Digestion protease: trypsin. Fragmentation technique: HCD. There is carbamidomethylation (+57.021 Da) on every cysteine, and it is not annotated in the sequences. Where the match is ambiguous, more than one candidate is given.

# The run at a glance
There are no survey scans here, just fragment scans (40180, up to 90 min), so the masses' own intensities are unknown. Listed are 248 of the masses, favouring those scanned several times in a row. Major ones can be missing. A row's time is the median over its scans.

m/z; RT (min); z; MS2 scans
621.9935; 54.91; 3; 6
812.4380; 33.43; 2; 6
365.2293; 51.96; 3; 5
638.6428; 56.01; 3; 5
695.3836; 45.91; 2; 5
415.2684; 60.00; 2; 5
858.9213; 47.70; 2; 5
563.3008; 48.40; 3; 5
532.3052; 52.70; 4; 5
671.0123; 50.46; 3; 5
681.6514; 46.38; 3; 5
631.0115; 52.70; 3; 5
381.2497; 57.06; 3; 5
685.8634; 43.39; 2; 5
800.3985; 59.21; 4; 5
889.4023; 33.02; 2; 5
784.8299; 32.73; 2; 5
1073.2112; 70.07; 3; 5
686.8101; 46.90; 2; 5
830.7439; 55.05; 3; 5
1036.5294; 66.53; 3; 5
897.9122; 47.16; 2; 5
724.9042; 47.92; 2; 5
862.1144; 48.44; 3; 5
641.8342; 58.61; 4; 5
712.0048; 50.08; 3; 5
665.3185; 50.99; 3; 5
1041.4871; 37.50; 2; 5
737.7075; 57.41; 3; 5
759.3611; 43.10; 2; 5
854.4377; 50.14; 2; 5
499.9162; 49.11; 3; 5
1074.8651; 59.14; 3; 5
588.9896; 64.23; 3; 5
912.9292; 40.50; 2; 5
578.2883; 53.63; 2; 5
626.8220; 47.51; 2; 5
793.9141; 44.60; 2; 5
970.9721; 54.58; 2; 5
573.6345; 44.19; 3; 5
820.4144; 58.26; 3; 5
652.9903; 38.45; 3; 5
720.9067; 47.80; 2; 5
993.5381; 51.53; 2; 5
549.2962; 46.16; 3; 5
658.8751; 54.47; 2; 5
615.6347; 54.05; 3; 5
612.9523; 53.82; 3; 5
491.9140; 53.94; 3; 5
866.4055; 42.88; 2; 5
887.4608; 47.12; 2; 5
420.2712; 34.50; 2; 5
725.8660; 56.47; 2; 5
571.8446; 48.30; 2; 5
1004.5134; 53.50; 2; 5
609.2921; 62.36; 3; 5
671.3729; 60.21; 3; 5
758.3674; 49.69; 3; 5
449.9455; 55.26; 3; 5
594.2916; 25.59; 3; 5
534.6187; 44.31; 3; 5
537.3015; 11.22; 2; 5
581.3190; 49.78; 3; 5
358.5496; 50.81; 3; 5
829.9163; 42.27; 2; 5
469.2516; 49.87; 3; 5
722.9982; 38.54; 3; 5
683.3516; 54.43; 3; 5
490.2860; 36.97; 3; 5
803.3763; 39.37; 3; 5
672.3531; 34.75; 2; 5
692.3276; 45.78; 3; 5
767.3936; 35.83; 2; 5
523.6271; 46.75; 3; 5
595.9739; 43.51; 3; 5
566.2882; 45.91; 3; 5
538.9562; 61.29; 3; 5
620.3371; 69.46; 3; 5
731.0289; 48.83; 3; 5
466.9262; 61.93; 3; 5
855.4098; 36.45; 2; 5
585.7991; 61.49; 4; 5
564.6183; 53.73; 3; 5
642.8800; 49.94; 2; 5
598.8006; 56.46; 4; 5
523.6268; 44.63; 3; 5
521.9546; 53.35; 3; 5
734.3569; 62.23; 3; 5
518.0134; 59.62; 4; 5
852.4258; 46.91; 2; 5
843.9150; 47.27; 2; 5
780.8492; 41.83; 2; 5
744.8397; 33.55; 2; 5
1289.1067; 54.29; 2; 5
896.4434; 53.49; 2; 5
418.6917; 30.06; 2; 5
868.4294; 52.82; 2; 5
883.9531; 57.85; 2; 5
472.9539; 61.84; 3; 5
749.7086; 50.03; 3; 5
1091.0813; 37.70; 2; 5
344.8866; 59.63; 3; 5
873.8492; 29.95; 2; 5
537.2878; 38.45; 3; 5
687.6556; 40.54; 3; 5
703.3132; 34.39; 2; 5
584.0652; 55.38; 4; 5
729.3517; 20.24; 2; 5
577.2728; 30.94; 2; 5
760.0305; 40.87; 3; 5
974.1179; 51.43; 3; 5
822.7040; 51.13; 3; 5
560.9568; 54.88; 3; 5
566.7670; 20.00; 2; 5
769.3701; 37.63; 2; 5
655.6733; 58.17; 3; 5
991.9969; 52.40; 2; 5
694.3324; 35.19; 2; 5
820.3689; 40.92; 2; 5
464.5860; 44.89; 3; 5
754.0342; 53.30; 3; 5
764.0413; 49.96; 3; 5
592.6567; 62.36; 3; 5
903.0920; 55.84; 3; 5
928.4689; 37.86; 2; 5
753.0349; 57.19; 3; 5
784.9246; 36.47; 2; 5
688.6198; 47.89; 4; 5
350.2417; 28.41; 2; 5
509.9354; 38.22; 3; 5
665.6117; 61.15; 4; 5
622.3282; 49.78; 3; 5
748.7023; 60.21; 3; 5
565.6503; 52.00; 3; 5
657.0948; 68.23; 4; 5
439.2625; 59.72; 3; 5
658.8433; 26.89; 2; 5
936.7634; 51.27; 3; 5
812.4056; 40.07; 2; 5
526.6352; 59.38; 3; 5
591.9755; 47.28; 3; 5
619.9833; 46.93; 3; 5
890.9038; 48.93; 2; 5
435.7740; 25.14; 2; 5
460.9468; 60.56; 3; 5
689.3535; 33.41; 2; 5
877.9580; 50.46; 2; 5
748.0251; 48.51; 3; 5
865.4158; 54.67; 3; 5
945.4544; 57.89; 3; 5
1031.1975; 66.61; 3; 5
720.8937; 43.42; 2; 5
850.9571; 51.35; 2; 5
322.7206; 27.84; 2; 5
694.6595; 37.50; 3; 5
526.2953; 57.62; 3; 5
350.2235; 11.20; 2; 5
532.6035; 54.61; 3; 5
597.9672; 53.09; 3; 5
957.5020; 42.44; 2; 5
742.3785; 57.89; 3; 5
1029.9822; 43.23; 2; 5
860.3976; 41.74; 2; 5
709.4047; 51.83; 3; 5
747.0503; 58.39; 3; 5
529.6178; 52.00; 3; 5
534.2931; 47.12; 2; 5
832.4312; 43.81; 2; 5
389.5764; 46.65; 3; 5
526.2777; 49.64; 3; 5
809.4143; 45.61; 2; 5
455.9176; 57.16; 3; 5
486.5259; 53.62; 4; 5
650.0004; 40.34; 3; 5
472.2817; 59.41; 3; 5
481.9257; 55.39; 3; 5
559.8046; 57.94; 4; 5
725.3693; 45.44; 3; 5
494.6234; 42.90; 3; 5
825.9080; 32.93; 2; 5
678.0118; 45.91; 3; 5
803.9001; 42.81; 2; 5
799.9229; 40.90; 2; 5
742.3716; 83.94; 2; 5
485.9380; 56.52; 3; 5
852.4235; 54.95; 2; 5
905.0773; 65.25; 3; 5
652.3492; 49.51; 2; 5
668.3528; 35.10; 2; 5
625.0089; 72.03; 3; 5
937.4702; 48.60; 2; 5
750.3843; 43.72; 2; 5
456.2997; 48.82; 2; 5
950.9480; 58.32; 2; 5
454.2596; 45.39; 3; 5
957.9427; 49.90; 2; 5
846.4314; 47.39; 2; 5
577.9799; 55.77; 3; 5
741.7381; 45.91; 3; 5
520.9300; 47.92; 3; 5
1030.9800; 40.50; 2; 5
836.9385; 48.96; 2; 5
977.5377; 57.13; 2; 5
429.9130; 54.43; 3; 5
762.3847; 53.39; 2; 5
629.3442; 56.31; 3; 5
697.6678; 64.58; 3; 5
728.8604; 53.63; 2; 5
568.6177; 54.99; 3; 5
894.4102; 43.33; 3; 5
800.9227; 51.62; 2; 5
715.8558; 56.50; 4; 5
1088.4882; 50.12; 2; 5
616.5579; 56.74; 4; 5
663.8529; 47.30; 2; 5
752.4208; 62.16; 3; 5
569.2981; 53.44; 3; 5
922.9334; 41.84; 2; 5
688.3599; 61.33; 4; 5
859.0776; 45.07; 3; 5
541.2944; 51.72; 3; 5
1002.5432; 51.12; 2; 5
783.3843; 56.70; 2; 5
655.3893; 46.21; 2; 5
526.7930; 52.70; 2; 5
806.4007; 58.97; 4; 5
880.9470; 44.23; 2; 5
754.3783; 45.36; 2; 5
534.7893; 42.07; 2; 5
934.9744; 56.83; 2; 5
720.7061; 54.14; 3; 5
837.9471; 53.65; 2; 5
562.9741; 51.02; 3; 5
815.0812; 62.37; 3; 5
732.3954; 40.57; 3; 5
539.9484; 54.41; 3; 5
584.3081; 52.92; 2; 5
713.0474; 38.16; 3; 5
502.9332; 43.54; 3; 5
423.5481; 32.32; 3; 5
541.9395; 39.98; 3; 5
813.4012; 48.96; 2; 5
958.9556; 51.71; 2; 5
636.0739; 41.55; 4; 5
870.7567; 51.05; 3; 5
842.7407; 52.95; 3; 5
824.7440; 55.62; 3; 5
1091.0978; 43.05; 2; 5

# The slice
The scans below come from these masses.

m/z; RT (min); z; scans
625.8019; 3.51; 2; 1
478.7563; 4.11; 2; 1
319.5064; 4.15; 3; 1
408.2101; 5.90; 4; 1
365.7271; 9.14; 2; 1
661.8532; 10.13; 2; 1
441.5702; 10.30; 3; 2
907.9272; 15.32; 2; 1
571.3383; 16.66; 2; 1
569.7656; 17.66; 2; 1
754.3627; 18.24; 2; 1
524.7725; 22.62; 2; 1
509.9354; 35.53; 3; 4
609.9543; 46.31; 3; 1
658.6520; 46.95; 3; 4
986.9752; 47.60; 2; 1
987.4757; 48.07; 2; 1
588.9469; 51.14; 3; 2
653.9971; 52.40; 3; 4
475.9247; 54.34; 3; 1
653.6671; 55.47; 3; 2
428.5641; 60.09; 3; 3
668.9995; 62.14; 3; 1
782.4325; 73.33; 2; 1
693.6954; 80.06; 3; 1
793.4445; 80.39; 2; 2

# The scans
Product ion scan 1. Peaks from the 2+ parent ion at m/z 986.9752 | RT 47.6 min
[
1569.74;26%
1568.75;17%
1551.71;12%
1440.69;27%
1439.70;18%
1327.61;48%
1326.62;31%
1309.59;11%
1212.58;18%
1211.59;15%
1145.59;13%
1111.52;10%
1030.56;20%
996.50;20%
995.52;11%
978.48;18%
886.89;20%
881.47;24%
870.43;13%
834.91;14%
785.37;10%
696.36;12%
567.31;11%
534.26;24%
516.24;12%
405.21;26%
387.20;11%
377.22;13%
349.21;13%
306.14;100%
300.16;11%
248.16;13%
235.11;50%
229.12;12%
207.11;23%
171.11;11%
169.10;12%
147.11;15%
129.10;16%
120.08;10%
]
Interpreted peaks: 147.11 = y1 +K | 248.16 = y2 +T | 349.21 = y3 +T | 567.31 = y5 +FA | 696.36 = y6 +E | 881.47 = y8 +GK | 995.52 = y9 +N | 1211.59 = y11 +TD | 1326.62 = y12 +D | 1439.70 = y13 +I | 1568.75 = y14 +E | 235.11 = b2 +SF | 306.14 = b3 +A | 405.21 = b4 +V | 534.26 = b5 +E | 129.10 = y1-H2O | 1309.59 = y12-NH3 | 1551.71 = y14-NH3 | 387.20 = b4-H2O | 516.24 = b5-H2O | 207.11 = a2 | 377.22 = a4 | 171.11 = int(AV) | 229.12 = int(VE) | 300.16 = int(AVE) | 120.08 = immonium F
Sequence: SFAVEIDTDNGKEFATTK
Estimated probability: 99%

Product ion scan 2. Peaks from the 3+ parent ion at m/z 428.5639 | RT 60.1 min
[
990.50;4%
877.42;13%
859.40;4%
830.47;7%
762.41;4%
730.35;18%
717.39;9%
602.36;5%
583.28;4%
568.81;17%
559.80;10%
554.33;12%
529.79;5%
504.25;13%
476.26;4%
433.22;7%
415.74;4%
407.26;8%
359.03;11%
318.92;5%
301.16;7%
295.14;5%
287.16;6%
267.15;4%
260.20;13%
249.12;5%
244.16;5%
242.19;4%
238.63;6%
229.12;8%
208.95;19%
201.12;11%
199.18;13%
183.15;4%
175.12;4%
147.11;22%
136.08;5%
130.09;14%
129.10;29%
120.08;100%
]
Interpreted peaks: 147.11 = y1 +K | 260.20 = y2 +L | 407.26 = y3 +F | 554.33 = y4 +F | 568.81 = y9++ | 433.22 = b3 +FER | 504.25 = b4 +A | 301.16 = b5++ +P | 730.35 = b6 +E | 877.42 = b7 +F | 129.10 = y1-H2O | 130.09 = y1-NH3 | 242.19 = y2-H2O | 559.80 = y9-H2O++ | 859.40 = b7-H2O | 249.12 = a2 | 476.26 = a4 | 267.15 = int(FF-CO) | 295.14 = int(FF) | 120.08 = immonium F
Sequence: FERAPEFFLK
Estimated probability: 99%

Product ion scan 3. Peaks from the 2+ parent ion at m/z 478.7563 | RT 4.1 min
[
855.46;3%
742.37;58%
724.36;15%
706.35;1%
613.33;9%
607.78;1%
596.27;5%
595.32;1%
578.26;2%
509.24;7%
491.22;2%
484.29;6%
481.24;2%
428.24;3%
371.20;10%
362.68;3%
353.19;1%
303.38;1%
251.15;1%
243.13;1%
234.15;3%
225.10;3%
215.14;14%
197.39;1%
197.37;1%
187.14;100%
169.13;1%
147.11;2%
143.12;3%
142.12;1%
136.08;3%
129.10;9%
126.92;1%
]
Interpreted peaks: 147.11 = y1 +K | 234.15 = y2 +S | 371.20 = y3 +H | 484.29 = y4 +I | 613.33 = y5 +E | 742.37 = y6 +E | 855.46 = y7 +I | 428.24 = y7++ | 215.14 = b2 +TI | 129.10 = y1-H2O | 353.19 = y3-H2O | 595.32 = y5-H2O | 724.36 = y6-H2O | 362.68 = y6-H2O++ | 187.14 = a2 | 225.10 = int(HS) | 243.13 = int(IE) | 251.15 = int(IH) | 509.24 = int(EEIH)
Sequence: TIEEIHSK
Estimated probability: 99%

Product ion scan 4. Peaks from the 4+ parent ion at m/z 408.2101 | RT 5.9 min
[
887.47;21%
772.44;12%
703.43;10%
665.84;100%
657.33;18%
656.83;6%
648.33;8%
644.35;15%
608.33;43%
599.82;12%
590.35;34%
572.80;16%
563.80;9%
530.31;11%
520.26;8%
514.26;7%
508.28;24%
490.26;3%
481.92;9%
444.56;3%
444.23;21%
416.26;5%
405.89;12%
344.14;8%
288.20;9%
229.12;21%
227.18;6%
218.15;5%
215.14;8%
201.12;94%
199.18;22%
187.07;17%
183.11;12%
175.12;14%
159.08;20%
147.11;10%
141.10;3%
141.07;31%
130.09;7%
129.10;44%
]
Interpreted peaks: none made
Sequence: unassigned

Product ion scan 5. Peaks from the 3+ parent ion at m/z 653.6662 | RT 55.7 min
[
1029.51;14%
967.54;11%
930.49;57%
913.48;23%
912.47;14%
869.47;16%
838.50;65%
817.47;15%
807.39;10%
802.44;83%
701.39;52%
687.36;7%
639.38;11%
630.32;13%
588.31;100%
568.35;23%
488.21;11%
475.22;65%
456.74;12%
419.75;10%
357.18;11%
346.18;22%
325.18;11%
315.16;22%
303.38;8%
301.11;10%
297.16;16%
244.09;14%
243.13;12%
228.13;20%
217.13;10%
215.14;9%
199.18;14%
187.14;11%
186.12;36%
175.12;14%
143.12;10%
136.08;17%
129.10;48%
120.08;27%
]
Interpreted peaks: 175.12 = y1 +R | 346.18 = y3 +NG | 475.22 = y4 +E | 588.31 = y5 +L | 701.39 = y6 +L | 802.44 = y7 +T | 930.49 = y8 +Q | 186.12 = b2 +GK | 315.16 = b3 +E | 630.32 = b6 +PFA | 1029.51 = b10 | 913.48 = y8-NH3 | 456.74 = y8-H2O++ | 297.16 = b3-H2O | 187.14 = int(TL-CO) | 215.14 = int(TL) | 228.13 = int(QV) | 243.13 = int(LE) | 244.09 = int(DQ) | 301.11 = int(GDQ) | 357.18 = int(LEN) | 488.21 = int(PFAGD) | 120.08 = immonium F
Sequence: GKEPFAGDQVQTLLENGR
Estimated probability: 90%

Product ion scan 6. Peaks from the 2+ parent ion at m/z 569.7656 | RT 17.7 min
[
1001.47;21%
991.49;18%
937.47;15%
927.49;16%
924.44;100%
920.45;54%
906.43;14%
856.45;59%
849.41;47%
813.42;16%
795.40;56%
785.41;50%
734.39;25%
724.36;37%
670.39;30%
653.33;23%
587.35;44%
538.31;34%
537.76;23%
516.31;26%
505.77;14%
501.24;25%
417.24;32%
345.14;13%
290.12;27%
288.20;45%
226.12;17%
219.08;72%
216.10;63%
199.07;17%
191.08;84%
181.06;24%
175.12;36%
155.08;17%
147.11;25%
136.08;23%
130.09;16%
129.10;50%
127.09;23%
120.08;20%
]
Interpreted peaks: 175.12 = y1 +R | 288.20 = y2 +L | 417.24 = y3 +E | 516.31 = y4 +V | 587.35 = y5 +A | 734.39 = y6 +M(ox) | 849.41 = y7 +D | 920.45 = y8 +A | 991.49 = y9 +A | 219.08 = b2 +M(ox)A | 290.12 = b3 +A | 670.39 = y6-CH4SO | 785.41 = y7-CH4SO | 856.45 = y8-CH4SO | 927.49 = y9-CH4SO | 155.08 = b2-CH4SO | 226.12 = b3-CH4SO | 191.08 = a2 | 537.76 = precursor-CH4SO++
Sequence: M(ox)AADM(ox)AVELR
Estimated probability: 99%

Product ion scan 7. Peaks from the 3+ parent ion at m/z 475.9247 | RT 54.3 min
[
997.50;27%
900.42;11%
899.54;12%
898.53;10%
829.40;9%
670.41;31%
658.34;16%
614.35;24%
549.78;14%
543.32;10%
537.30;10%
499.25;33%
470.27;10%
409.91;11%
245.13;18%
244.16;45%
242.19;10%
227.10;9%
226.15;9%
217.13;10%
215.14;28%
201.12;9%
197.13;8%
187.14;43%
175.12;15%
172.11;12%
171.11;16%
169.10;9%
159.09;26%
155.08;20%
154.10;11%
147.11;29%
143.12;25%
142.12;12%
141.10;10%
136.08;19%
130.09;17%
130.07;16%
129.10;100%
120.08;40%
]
Interpreted peaks: 147.11 = y1 +K | 537.30 = y4 +FKD | 829.40 = y6 +EY | 997.50 = y8 +PA | 499.25 = y8++ | 549.78 = y9++ +T | 215.14 = b2 +IT | 129.10 = y1-H2O | 130.09 = y1-NH3 | 197.13 = b2-H2O | 187.14 = a2 | 120.08 = immonium F | 136.08 = immonium Y
Sequence: ITITPAEYFKDK
Estimated probability: 99%

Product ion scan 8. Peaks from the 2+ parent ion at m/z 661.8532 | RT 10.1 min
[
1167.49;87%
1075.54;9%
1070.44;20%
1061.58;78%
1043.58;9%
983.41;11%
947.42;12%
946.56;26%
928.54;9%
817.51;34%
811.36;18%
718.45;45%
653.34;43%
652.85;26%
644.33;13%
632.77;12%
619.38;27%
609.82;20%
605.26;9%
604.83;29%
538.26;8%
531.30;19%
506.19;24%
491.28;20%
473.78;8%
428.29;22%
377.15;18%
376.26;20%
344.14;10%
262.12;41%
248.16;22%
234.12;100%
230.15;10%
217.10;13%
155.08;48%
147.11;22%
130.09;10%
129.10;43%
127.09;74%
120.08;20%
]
Interpreted peaks: 147.11 = y1 +K | 248.16 = y2 +T | 376.26 = y3 +K | 491.28 = y4 +D | 619.38 = y5 +K | 718.45 = y6 +V | 817.51 = y7 +V | 946.56 = y8 +E | 473.78 = y8++ | 1061.58 = y9 +D | 531.30 = y9++ | 604.83 = y10++ +F | 262.12 = b2 +NF | 377.15 = b3 +D | 506.19 = b4 +E | 605.26 = b5 +V | 1075.54 = b9 | 129.10 = y1-H2O | 130.09 = y1-NH3 | 230.15 = y2-H2O | 928.54 = y8-H2O | 1043.58 = y9-H2O | 234.12 = a2 | 652.85 = precursor-H2O++ | 653.34 = precursor-NH3++ | 344.14 = int(DEV) | 120.08 = immonium F
Sequence: NFDEVVKDKTK
Estimated probability: 99%

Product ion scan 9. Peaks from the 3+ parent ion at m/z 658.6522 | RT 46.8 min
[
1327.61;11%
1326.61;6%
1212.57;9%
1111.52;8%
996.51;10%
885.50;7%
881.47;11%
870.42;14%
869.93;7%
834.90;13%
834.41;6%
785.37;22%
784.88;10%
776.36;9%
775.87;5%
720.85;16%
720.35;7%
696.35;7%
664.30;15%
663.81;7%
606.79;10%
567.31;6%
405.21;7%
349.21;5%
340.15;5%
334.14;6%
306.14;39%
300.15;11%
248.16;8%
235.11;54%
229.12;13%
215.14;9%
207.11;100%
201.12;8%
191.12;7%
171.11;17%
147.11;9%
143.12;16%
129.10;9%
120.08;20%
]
Against scan 1, the neutral mass is about 1.00 Da heavier. Recurring here: scan 1's b3, b4, y1, y2, y3, y5, y6 and y8. Shifted by that mass: scan 1's y9 to 996.51, y11 to 1212.57, y12 to 1327.61.
Interpreted peaks: 147.11 = y1 +K | 248.16 = y2 +T | 349.21 = y3 +T | 567.31 = y5 +FA | 696.35 = y6 +E | 881.47 = y8 +GK | 996.51 = y9 +N(deam) | 1111.52 = y10 +D | 1212.57 = y11 +T | 606.79 = y11++ | 1327.61 = y12 +D | 664.30 = y12++ | 720.85 = y13++ +I | 785.37 = y14++ +E | 834.90 = y15++ +V | 870.42 = y16++ +A | 235.11 = b2 +SF | 306.14 = b3 +A | 405.21 = b4 +V | 129.10 = y1-H2O | 776.36 = y14-H2O++ | 207.11 = a2 | 143.12 = int(AV-CO) | 171.11 = int(AV) | 201.12 = int(VE-CO) | 229.12 = int(VE) | 300.15 = int(AVE) | 120.08 = immonium F
Sequence: SFAVEIDTDN(deam)GKEFATTK
Estimated probability: 99%

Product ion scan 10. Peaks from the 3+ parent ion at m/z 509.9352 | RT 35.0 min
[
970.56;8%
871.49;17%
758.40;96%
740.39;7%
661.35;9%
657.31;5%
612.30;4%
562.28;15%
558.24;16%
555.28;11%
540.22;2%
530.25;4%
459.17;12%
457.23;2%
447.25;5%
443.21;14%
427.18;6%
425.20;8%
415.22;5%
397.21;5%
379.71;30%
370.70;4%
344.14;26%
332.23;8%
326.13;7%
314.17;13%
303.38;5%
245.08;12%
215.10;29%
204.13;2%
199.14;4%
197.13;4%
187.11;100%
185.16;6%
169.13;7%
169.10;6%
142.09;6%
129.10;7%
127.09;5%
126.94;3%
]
Interpreted peaks: none made
Sequence: unidentified

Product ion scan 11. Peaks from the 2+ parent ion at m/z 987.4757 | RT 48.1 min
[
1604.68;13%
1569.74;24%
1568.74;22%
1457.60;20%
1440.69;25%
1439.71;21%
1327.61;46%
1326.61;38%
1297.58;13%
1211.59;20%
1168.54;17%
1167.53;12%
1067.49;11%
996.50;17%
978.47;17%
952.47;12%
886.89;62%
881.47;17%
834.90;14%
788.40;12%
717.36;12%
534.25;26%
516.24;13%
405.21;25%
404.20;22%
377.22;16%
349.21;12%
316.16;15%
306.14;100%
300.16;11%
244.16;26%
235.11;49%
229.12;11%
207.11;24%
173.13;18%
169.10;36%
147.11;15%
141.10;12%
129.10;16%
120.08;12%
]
Same neutral mass as scan 9, in a different charge state. Recurring here: scan 9's b3, b4, y1, y3, y8, y9, y12 and y15++.
Interpreted peaks: 147.11 = y1 +K | 349.21 = y3 +TT | 881.47 = y8 | 996.50 = y9 +N(deam) | 1327.61 = y12 +DTD | 1440.69 = y13 +I | 1569.74 = y14 +E | 834.90 = y15++ +V | 235.11 = b2 +SF | 306.14 = b3 +A | 405.21 = b4 +V | 534.25 = b5 +E | 129.10 = y1-H2O | 516.24 = b5-H2O | 207.11 = a2 | 377.22 = a4 | 978.47 = precursor-H2O++ | 229.12 = int(VE) | 300.16 = int(AVE) | 120.08 = immonium F
Sequence: SFAVEIDTDN(deam)GKEFATTK
Estimated probability: 70%
Other contenders: SFAVEIDTDNGKEFATTK isolated at M+1, 15%

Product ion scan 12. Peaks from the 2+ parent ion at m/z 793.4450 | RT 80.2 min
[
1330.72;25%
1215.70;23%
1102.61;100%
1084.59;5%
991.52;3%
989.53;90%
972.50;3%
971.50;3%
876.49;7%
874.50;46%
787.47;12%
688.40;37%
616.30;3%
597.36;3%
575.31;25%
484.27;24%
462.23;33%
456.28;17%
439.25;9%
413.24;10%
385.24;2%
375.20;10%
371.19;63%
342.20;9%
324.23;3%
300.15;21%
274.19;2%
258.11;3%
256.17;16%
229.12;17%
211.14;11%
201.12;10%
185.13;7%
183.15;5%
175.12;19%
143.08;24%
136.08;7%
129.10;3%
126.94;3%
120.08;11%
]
Interpreted peaks: 175.12 = y1 +R | 375.20 = y3 +AE | 462.23 = y4 +S | 575.31 = y5 +L | 688.40 = y6 +L | 787.47 = y7 +V | 874.50 = y8 +S | 989.53 = y9 +D | 1102.61 = y10 +L | 1215.70 = y11 +I | 1330.72 = y12 +D | 143.08 = b2 +AA | 256.17 = b3 +L | 371.19 = b4 +D | 484.27 = b5 +I | 597.36 = b6 +L | 972.50 = y9-NH3 | 1084.59 = y10-H2O | 456.28 = a5 | 185.13 = int(AL) | 201.12 = int(LS) | 229.12 = int(LD) | 300.15 = int(ALD) | 342.20 = int(LDI) | 413.24 = int(ALDI)
Sequence: AALDILDSVLLSAER
Estimated probability: 99%

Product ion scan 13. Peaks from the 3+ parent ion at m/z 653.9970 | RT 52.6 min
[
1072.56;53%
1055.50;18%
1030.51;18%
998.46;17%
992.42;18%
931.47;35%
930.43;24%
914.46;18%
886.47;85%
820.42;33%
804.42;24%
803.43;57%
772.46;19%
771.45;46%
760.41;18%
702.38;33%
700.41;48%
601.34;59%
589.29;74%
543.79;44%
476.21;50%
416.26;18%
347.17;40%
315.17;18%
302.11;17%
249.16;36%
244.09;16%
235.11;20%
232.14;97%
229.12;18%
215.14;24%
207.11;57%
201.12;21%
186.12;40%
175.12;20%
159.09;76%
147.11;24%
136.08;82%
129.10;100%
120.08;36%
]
Compared with scan 5, this peptide measures about 0.99 Da heavier. Recurring here: scan 5's b2, b3 and y1. Shifted by that mass: scan 5's y3 to 347.17, y4 to 476.21, y5 to 589.29, y6 to 702.38, y7 to 803.43.
Interpreted peaks: 175.12 = y1 +R | 232.14 = y2 +G | 347.17 = y3 +N(deam) | 476.21 = y4 +E | 589.29 = y5 +L | 702.38 = y6 +L | 803.43 = y7 +T | 931.47 = y8 +Q | 186.12 = b2 +GK | 315.17 = b3 +E | 930.43 = b9 | 914.46 = y8-NH3 | 244.09 = int(AGD) | 120.08 = immonium F
Sequence: GKEPFAGDQVQTLLEN(deam)GR
Estimated probability: 99%

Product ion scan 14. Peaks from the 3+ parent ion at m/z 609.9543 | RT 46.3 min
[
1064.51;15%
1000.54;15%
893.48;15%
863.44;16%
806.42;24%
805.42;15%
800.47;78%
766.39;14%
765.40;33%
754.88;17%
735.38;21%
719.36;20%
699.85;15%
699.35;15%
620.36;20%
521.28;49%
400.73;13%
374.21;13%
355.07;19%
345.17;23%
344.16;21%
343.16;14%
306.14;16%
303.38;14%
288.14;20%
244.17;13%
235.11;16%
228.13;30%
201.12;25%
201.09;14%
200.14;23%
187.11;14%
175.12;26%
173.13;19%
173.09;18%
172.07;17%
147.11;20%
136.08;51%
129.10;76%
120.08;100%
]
Interpreted peaks: 175.12 = y1 +R | 765.40 = y7 | 893.48 = y8 +K | 699.35 = y12++ | 172.07 = b2 +GN | 754.88 = y13-H2O++ | 120.08 = immonium F | 136.08 = immonium Y | 699.85 = y12++ 13C
Sequence: GNEEDFELKGYDLAAR isolated at M+1
Estimated probability: 30%
Other contenders: GNEEDFELKGYDIAAR isolated at M+1, 30%

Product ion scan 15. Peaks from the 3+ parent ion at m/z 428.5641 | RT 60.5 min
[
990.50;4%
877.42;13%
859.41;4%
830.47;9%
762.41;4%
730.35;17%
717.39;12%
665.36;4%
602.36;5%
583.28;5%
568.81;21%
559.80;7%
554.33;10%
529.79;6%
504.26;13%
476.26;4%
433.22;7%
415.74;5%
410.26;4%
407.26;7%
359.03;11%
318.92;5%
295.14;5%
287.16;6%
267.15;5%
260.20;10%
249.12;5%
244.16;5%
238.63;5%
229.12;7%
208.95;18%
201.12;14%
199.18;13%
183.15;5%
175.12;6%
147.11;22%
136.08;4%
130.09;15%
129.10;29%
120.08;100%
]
Same precursor as scan 2 and at about the same time. Shared peaks include that scan's b4, b6, b7, y1, y2, y3, y4 and y9++.
Interpreted peaks: 147.11 = y1 +K | 260.20 = y2 +L | 407.26 = y3 +F | 554.33 = y4 +F | 568.81 = y9++ | 433.22 = b3 +FER | 504.26 = b4 +A | 730.35 = b6 +PE | 877.42 = b7 +F | 129.10 = y1-H2O | 130.09 = y1-NH3 | 665.36 = y5-H2O | 762.41 = y6-H2O | 559.80 = y9-H2O++ | 859.41 = b7-H2O | 249.12 = a2 | 476.26 = a4 | 267.15 = int(FF-CO) | 295.14 = int(FF) | 120.08 = immonium F
Sequence: FERAPEFFLK
Estimated probability: 99%

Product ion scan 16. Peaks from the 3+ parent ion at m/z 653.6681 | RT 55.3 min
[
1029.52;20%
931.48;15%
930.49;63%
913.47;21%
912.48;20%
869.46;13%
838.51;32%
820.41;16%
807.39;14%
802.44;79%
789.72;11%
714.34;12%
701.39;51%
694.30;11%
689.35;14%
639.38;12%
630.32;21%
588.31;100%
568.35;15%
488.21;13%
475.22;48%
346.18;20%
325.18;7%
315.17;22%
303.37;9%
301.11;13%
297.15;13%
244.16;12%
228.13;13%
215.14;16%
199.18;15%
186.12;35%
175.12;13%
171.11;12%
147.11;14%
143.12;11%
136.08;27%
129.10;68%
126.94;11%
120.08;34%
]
Same precursor as scan 5 and at about the same time. The peaks in common include that scan's b6, y1, y3, y4, y5, y6, y7 and y8.
Interpreted peaks: 175.12 = y1 +R | 346.18 = y3 +NG | 475.22 = y4 +E | 588.31 = y5 +L | 701.39 = y6 +L | 802.44 = y7 +T | 930.49 = y8 +Q | 186.12 = b2 +GK | 315.17 = b3 +E | 630.32 = b6 +PFA | 912.48 = y8-H2O | 913.47 = y8-NH3 | 297.15 = b3-H2O | 215.14 = int(TL) | 228.13 = int(QV) | 301.11 = int(GDQ) | 488.21 = int(PFAGD) | 120.08 = immonium F
Sequence: GKEPFAGDQVQTLLENGR
Estimated probability: 99%

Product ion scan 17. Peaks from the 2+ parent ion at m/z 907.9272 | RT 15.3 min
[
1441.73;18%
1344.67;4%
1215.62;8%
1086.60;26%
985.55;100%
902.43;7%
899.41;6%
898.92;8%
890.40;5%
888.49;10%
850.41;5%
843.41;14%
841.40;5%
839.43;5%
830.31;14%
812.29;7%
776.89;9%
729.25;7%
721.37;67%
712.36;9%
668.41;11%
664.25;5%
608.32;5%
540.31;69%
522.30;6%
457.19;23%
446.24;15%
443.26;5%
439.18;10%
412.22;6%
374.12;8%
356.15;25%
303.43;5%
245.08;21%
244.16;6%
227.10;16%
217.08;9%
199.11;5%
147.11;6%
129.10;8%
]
Interpreted peaks: none made
Sequence: no reliable match

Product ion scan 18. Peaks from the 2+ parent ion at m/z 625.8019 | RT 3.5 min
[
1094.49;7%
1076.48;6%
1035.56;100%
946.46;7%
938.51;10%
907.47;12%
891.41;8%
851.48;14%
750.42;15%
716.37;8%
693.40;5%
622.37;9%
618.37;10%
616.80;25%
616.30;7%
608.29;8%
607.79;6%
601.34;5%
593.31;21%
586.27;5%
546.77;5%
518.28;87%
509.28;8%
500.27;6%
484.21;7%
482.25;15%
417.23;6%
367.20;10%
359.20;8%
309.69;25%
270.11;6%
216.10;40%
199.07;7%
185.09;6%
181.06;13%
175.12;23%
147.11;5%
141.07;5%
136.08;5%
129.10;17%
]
Interpreted peaks: 175.12 = y1 +R | 618.37 = y5 | 309.69 = y5++ | 367.20 = y6++ +D | 482.25 = y8++ +TE | 546.77 = y9++ +E | 1076.48 = b10 | 601.34 = y5-NH3 | 716.37 = y6-NH3 | 946.46 = y8-NH3 | 141.07 = b2-H2O | 270.11 = b3-H2O | 616.80 = precursor-H2O++
Sequence: GTETEDSLSRR
Estimated probability: 95%

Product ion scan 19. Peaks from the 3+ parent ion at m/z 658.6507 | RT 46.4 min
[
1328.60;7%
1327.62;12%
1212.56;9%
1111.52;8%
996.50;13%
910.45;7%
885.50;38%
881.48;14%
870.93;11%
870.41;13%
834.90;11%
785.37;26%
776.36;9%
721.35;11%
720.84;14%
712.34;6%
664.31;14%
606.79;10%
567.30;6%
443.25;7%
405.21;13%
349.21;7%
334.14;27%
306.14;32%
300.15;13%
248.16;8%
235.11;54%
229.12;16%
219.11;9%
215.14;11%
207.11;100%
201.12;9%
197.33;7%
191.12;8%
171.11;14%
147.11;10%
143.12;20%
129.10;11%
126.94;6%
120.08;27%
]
Same precursor as scan 9 and at about the same time. The peaks in common include that scan's y9, y10, y11, y11++, y12++, y13++, y14++ and y15++.
Interpreted peaks: 147.11 = y1 +K | 248.16 = y2 +T | 349.21 = y3 +T | 881.48 = y8 | 996.50 = y9 +N(deam) | 1111.52 = y10 +D | 1212.56 = y11 +T | 606.79 = y11++ | 664.31 = y12++ +D | 720.84 = y13++ +I | 785.37 = y14++ +E | 834.90 = y15++ +V | 235.11 = b2 +SF | 306.14 = b3 +A | 405.21 = b4 +V | 129.10 = y1-H2O | 776.36 = y14-H2O++ | 207.11 = a2 | 143.12 = int(AV-CO) | 171.11 = int(AV) | 191.12 = int(FA-CO) | 201.12 = int(VE-CO) | 219.11 = int(FA) | 229.12 = int(VE) | 300.15 = int(AVE) | 120.08 = immonium F
Sequence: SFAVEIDTDN(deam)GKEFATTK
Estimated probability: 98%

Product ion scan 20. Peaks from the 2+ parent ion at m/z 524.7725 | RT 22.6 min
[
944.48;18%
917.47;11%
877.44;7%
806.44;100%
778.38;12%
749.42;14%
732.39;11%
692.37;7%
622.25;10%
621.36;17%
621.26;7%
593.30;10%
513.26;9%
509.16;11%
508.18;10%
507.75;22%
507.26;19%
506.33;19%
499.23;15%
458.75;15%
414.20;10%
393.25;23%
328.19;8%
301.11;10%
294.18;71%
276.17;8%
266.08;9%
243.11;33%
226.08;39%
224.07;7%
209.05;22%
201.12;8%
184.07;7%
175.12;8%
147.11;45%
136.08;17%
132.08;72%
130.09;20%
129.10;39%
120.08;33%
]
Interpreted peaks: 147.11 = y1 +K | 294.18 = y2 +F | 393.25 = y3 +V | 506.33 = y4 +L | 621.36 = y5 +D | 749.42 = y6 +Q | 806.44 = y7 +G | 243.11 = b2 +NQ | 129.10 = y1-H2O | 130.09 = y1-NH3 | 276.17 = y2-H2O | 732.39 = y6-NH3 | 917.47 = y8-NH3 | 458.75 = y8-H2O++ | 226.08 = b2-NH3 | 301.11 = int(GQD) | 328.19 = int(DLV) | 414.20 = int(GQDL) | 120.08 = immonium F
Sequence: NQGQDLVFK
Estimated probability: 99%

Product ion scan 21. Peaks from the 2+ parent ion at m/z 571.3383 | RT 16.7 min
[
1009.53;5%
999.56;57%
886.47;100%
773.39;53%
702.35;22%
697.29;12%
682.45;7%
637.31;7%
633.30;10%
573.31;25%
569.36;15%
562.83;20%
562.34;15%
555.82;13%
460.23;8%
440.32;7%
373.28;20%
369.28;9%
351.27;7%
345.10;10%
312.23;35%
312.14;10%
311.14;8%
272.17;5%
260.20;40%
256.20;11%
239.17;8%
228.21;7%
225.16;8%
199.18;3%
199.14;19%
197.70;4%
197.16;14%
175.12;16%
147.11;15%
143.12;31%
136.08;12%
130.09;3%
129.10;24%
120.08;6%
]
Interpreted peaks: 175.12 = y1 +R | 460.23 = y4 +NNG | 573.31 = y5 +I | 702.35 = y6 +E | 773.39 = y7 +A | 886.47 = y8 +L | 999.56 = y9 +L | 256.20 = b2 +K(me)L | 369.28 = b3 +L | 440.32 = b4 +A | 569.36 = b5 +E | 682.45 = b6 +I | 239.17 = b2-NH3 | 351.27 = b3-H2O | 228.21 = a2 | 562.83 = precursor-NH3++
Sequence: K(me)LLAEINNGR
Estimated probability: 90%

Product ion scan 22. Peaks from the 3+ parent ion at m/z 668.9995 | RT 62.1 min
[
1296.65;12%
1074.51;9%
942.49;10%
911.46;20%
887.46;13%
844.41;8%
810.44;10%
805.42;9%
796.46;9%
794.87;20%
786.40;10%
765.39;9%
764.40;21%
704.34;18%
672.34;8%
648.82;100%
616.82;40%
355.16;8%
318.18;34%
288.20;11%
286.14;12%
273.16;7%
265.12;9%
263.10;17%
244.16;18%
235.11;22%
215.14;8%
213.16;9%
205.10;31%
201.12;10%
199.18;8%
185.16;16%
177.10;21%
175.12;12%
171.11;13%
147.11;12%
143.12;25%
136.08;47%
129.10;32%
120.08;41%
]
Interpreted peaks: 175.12 = y1 +R | 805.42 = y7 | 942.49 = y8 +H | 1296.65 = y12 | 648.82 = y12++ | 794.87 = y14++ +YE | 844.41 = y15++ +V | 205.10 = b2 +GF | 318.18 = b3 +L | 616.82 = y12-CH4SO++ | 704.34 = y13-H2O++ | 177.10 = a2 | 143.12 = int(LG-CO) | 171.11 = int(LG) | 185.16 = int(LV-CO) | 213.16 = int(LV) | 355.16 = int(EPGA) | 120.08 = immonium F | 136.08 = immonium Y
Sequence: GFLVYEPGAEHAELM(ox)LGR
Estimated probability: 90%

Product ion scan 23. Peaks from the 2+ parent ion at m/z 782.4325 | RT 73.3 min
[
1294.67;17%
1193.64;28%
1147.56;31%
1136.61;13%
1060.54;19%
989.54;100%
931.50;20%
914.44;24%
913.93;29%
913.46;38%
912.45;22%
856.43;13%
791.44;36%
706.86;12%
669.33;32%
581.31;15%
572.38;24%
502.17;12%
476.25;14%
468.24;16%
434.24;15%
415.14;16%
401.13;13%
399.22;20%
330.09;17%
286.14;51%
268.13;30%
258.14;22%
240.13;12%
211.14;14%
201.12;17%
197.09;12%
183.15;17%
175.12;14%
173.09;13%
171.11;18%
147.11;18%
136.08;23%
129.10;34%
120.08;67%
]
Interpreted peaks: 147.11 = y1 +K | 434.24 = y3 +TW | 581.31 = y4 +F | 791.44 = y6 +PI | 989.54 = y8 +PT | 1136.61 = y9 +F | 1193.64 = y10 +G | 1294.67 = y11 +T | 171.11 = b2 +LG | 129.10 = y1-H2O | 240.13 = int(GVT-H2O) | 258.14 = int(GVT) | 120.08 = immonium F
Sequence: LGVTGFPTPIFTWK
Estimated probability: 99%

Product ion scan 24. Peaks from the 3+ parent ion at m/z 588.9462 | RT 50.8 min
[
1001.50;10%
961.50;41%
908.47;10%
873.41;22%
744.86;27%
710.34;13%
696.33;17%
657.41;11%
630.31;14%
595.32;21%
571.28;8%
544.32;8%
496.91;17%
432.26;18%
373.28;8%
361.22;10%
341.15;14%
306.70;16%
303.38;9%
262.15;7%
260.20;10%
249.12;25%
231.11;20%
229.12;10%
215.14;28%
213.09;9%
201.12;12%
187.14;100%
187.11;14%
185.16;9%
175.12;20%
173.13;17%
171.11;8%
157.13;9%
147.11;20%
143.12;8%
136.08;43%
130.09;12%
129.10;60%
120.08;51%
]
Interpreted peaks: 175.12 = y1 +R | 262.15 = y2 +S | 361.22 = y3 +V | 432.26 = y4 +A | 595.32 = y5 +Y | 710.34 = y6 +D | 873.41 = y7 +Y | 1001.50 = y8 +K | 696.33 = y11++ +DQF | 744.86 = y12++ +P | 496.91 = y12+++ | 630.31 = y10-NH3++ | 249.12 = a2 | 341.15 = int(PDQ) | 120.08 = immonium F | 136.08 = immonium Y
Sequence: EFPDQFKYDYAVSR
Estimated probability: 99%

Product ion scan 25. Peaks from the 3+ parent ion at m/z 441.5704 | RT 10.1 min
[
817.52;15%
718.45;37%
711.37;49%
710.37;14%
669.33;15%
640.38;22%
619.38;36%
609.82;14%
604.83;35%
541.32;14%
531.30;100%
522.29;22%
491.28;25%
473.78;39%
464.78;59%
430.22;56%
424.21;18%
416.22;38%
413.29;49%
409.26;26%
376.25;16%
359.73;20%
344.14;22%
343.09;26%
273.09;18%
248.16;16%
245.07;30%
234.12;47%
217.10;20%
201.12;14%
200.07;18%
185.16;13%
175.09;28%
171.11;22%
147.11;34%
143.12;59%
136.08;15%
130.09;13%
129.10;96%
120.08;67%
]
Same neutral mass as scan 8, at another charge and at about the same time. Recurring here: scan 8's y3, y4, y5, y6, y7, y8++, y9++ and y10++.
Interpreted peaks: 147.11 = y1 +K | 248.16 = y2 +T | 376.25 = y3 +K | 491.28 = y4 +D | 619.38 = y5 +K | 718.45 = y6 +V | 359.73 = y6++ | 817.52 = y7 +V | 409.26 = y7++ | 473.78 = y8++ +E | 531.30 = y9++ +D | 604.83 = y10++ +F | 129.10 = y1-H2O | 130.09 = y1-NH3 | 464.78 = y8-H2O++ | 522.29 = y9-H2O++ | 234.12 = a2 | 344.14 = int(DEV) | 120.08 = immonium F
Sequence: NFDEVVKDKTK
Estimated probability: 99%

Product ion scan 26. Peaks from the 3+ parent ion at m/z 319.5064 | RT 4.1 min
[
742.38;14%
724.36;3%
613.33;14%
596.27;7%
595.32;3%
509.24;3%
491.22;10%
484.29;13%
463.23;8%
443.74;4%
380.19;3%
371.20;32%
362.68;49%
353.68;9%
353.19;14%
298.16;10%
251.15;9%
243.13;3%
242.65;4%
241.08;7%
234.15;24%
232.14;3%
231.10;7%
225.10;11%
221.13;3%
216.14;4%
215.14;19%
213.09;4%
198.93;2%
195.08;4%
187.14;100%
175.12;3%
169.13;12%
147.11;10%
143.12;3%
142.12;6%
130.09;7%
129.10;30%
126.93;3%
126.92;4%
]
The same neutral mass as scan 3, at another charge and at about the same time. Recurring here: scan 3's b2, y1, y2, y3, y4, y5 and y6.
Interpreted peaks: 147.11 = y1 +K | 234.15 = y2 +S | 371.20 = y3 +H | 484.29 = y4 +I | 242.65 = y4++ | 613.33 = y5 +E | 742.38 = y6 +E | 215.14 = b2 +TI | 129.10 = y1-H2O | 130.09 = y1-NH3 | 216.14 = y2-H2O | 353.19 = y3-H2O | 595.32 = y5-H2O | 298.16 = y5-H2O++ | 724.36 = y6-H2O | 362.68 = y6-H2O++ | 187.14 = a2 | 225.10 = int(HS) | 243.13 = int(IE) | 251.15 = int(IH) | 380.19 = int(EIH) | 509.24 = int(EEIH)
Sequence: TIEEIHSK
Estimated probability: 99%

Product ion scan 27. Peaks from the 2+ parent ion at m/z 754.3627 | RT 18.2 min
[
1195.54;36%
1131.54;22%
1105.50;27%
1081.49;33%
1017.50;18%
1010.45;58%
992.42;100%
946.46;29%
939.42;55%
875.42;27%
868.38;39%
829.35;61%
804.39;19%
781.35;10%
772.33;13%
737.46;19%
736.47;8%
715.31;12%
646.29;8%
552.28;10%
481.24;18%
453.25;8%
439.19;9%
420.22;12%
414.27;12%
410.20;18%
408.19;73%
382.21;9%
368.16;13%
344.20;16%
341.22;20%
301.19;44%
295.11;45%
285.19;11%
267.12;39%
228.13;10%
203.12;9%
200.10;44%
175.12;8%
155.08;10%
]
Interpreted peaks: 175.12 = y1 +R | 420.22 = y4 +SAS | 781.35 = y7 +DM(ox)V | 868.38 = y8 +S | 939.42 = y9 +A | 1010.45 = y10 +A | 1081.49 = y11 +A | 1195.54 = y12 +N | 200.10 = b3 +GAA | 804.39 = y8-CH4SO | 875.42 = y9-CH4SO | 946.46 = y10-CH4SO | 1017.50 = y11-CH4SO | 1131.54 = y12-CH4SO | 410.20 = b5-NH3 | 481.24 = b6-NH3 | 552.28 = b7-NH3
Sequence: GAALNAAASDM(ox)VSASR
Estimated probability: 99%

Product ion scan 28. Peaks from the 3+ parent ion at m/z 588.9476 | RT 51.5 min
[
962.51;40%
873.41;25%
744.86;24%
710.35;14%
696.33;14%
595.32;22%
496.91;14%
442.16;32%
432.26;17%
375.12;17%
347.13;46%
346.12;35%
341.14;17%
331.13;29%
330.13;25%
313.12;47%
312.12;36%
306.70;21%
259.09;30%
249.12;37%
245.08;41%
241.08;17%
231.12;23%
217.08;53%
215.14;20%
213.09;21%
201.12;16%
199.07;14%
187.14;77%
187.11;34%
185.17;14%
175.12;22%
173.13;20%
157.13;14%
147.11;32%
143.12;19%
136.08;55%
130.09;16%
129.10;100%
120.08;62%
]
Same precursor as scan 24. The peaks in common include that scan's y1, y4, y5, y6, y7, y11++, y12++ and y12+++.
Interpreted peaks: 175.12 = y1 +R | 432.26 = y4 +AVS | 595.32 = y5 +Y | 710.35 = y6 +D | 873.41 = y7 +Y | 696.33 = y11++ | 744.86 = y12++ +P | 496.91 = y12+++ | 249.12 = a2 | 341.14 = int(PDQ) | 442.16 = int(YDY) | 120.08 = immonium F | 136.08 = immonium Y
Sequence: EFPDQFKYDYAVSR
Estimated probability: 99%

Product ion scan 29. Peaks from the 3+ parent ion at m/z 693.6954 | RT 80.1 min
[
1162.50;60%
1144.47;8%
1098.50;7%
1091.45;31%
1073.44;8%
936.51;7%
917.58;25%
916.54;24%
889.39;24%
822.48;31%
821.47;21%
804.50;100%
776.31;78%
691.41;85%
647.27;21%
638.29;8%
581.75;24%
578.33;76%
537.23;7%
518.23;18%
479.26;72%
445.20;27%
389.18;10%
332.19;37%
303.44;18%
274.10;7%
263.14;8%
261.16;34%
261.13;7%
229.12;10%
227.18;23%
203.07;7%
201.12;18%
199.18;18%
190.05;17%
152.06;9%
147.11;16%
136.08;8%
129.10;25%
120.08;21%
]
Interpreted peaks: 147.11 = y1 +K | 261.16 = y2 +N | 332.19 = y3 +A | 479.26 = y4 +F | 578.33 = y5 +V | 691.41 = y6 +L | 804.50 = y7 +L | 917.58 = y8 +I | 261.13 = b2 +M(ox)L | 389.18 = b3 +Q | 518.23 = b4 +E | 647.27 = b5 +E | 776.31 = b6 +E | 889.39 = b7 +L | 1091.45 = b9 +SD | 1162.50 = b10 +A | 129.10 = y1-H2O | 1073.44 = b9-H2O | 1098.50 = b10-CH4SO | 1144.47 = b10-H2O | 199.18 = int(IL-CO) | 201.12 = int(LS) | 203.07 = int(SD) | 227.18 = int(IL) | 274.10 = int(SDA) | 120.08 = immonium F
Sequence: M(ox)LQEEELSDAILLVFANK
Estimated probability: 99%

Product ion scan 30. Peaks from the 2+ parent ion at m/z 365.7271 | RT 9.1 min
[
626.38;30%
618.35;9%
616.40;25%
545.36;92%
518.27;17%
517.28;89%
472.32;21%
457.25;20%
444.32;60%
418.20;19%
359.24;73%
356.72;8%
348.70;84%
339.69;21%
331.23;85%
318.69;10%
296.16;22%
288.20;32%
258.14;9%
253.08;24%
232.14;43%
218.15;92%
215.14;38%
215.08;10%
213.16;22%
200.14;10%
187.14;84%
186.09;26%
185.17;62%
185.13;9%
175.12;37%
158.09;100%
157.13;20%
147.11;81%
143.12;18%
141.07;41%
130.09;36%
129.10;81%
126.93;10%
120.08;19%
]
Interpreted peaks: 147.11 = y1 +K | 218.15 = y2 +A | 331.23 = y3 +I | 444.32 = y4 +I | 545.36 = y5 +T | 616.40 = y6 +A | 186.09 = b2 +NA | 129.10 = y1-H2O | 130.09 = y1-NH3 | 200.14 = y2-H2O | 158.09 = a2 | 356.72 = precursor-H2O++
Sequence: NATIIAK
Estimated probability: 98%

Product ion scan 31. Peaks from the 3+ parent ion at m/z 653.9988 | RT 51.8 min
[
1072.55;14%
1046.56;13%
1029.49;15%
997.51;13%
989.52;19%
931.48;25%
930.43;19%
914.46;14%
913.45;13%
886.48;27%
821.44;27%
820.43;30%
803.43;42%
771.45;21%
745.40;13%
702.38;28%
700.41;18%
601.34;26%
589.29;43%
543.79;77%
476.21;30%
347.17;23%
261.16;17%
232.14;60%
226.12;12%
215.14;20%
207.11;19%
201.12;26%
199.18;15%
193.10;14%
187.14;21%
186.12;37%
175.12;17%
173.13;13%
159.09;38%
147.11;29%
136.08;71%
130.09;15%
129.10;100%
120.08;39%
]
The same precursor as scan 13. Shared peaks include that scan's y1, y2, y3, y4, y5, y6, y7 and y8.
Interpreted peaks: 175.12 = y1 +R | 232.14 = y2 +G | 347.17 = y3 +N(deam) | 476.21 = y4 +E | 589.29 = y5 +L | 702.38 = y6 +L | 803.43 = y7 +T | 931.48 = y8 +Q | 186.12 = b2 +GK | 930.43 = b9 | 914.46 = y8-NH3 | 120.08 = immonium F
Sequence: GKEPFAGDQVQTLLEN(deam)GR
Estimated probability: 99%

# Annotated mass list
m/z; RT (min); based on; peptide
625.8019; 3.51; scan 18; GTETEDSLSRR
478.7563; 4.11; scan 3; TIEEIHSK
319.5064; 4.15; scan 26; TIEEIHSK
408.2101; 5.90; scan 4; unknown
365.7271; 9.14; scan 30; NATIIAK
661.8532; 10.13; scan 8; NFDEVVKDKTK
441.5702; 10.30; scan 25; NFDEVVKDKTK
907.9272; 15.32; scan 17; unknown
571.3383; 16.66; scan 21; K(me)LLAEINNGR
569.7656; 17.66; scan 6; M(ox)AADM(ox)AVELR
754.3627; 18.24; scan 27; GAALNAAASDM(ox)VSASR
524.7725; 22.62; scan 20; NQGQDLVFK
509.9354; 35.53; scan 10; unknown
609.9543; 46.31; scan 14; GNEEDFELKGYDLAAR isolated at M+1 (only a guess)
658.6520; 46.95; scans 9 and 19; SFAVEIDTDN(deam)GKEFATTK
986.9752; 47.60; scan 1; SFAVEIDTDNGKEFATTK
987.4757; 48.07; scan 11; SFAVEIDTDN(deam)GKEFATTK (uncertain)
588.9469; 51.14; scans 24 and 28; EFPDQFKYDYAVSR
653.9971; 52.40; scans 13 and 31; GKEPFAGDQVQTLLEN(deam)GR
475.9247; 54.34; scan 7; ITITPAEYFKDK
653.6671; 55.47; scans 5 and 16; GKEPFAGDQVQTLLENGR
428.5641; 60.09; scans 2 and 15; FERAPEFFLK
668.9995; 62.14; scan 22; GFLVYEPGAEHAELM(ox)LGR
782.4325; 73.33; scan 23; LGVTGFPTPIFTWK
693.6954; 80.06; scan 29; M(ox)LQEEELSDAILLVFANK
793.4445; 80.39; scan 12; AALDILDSVLLSAER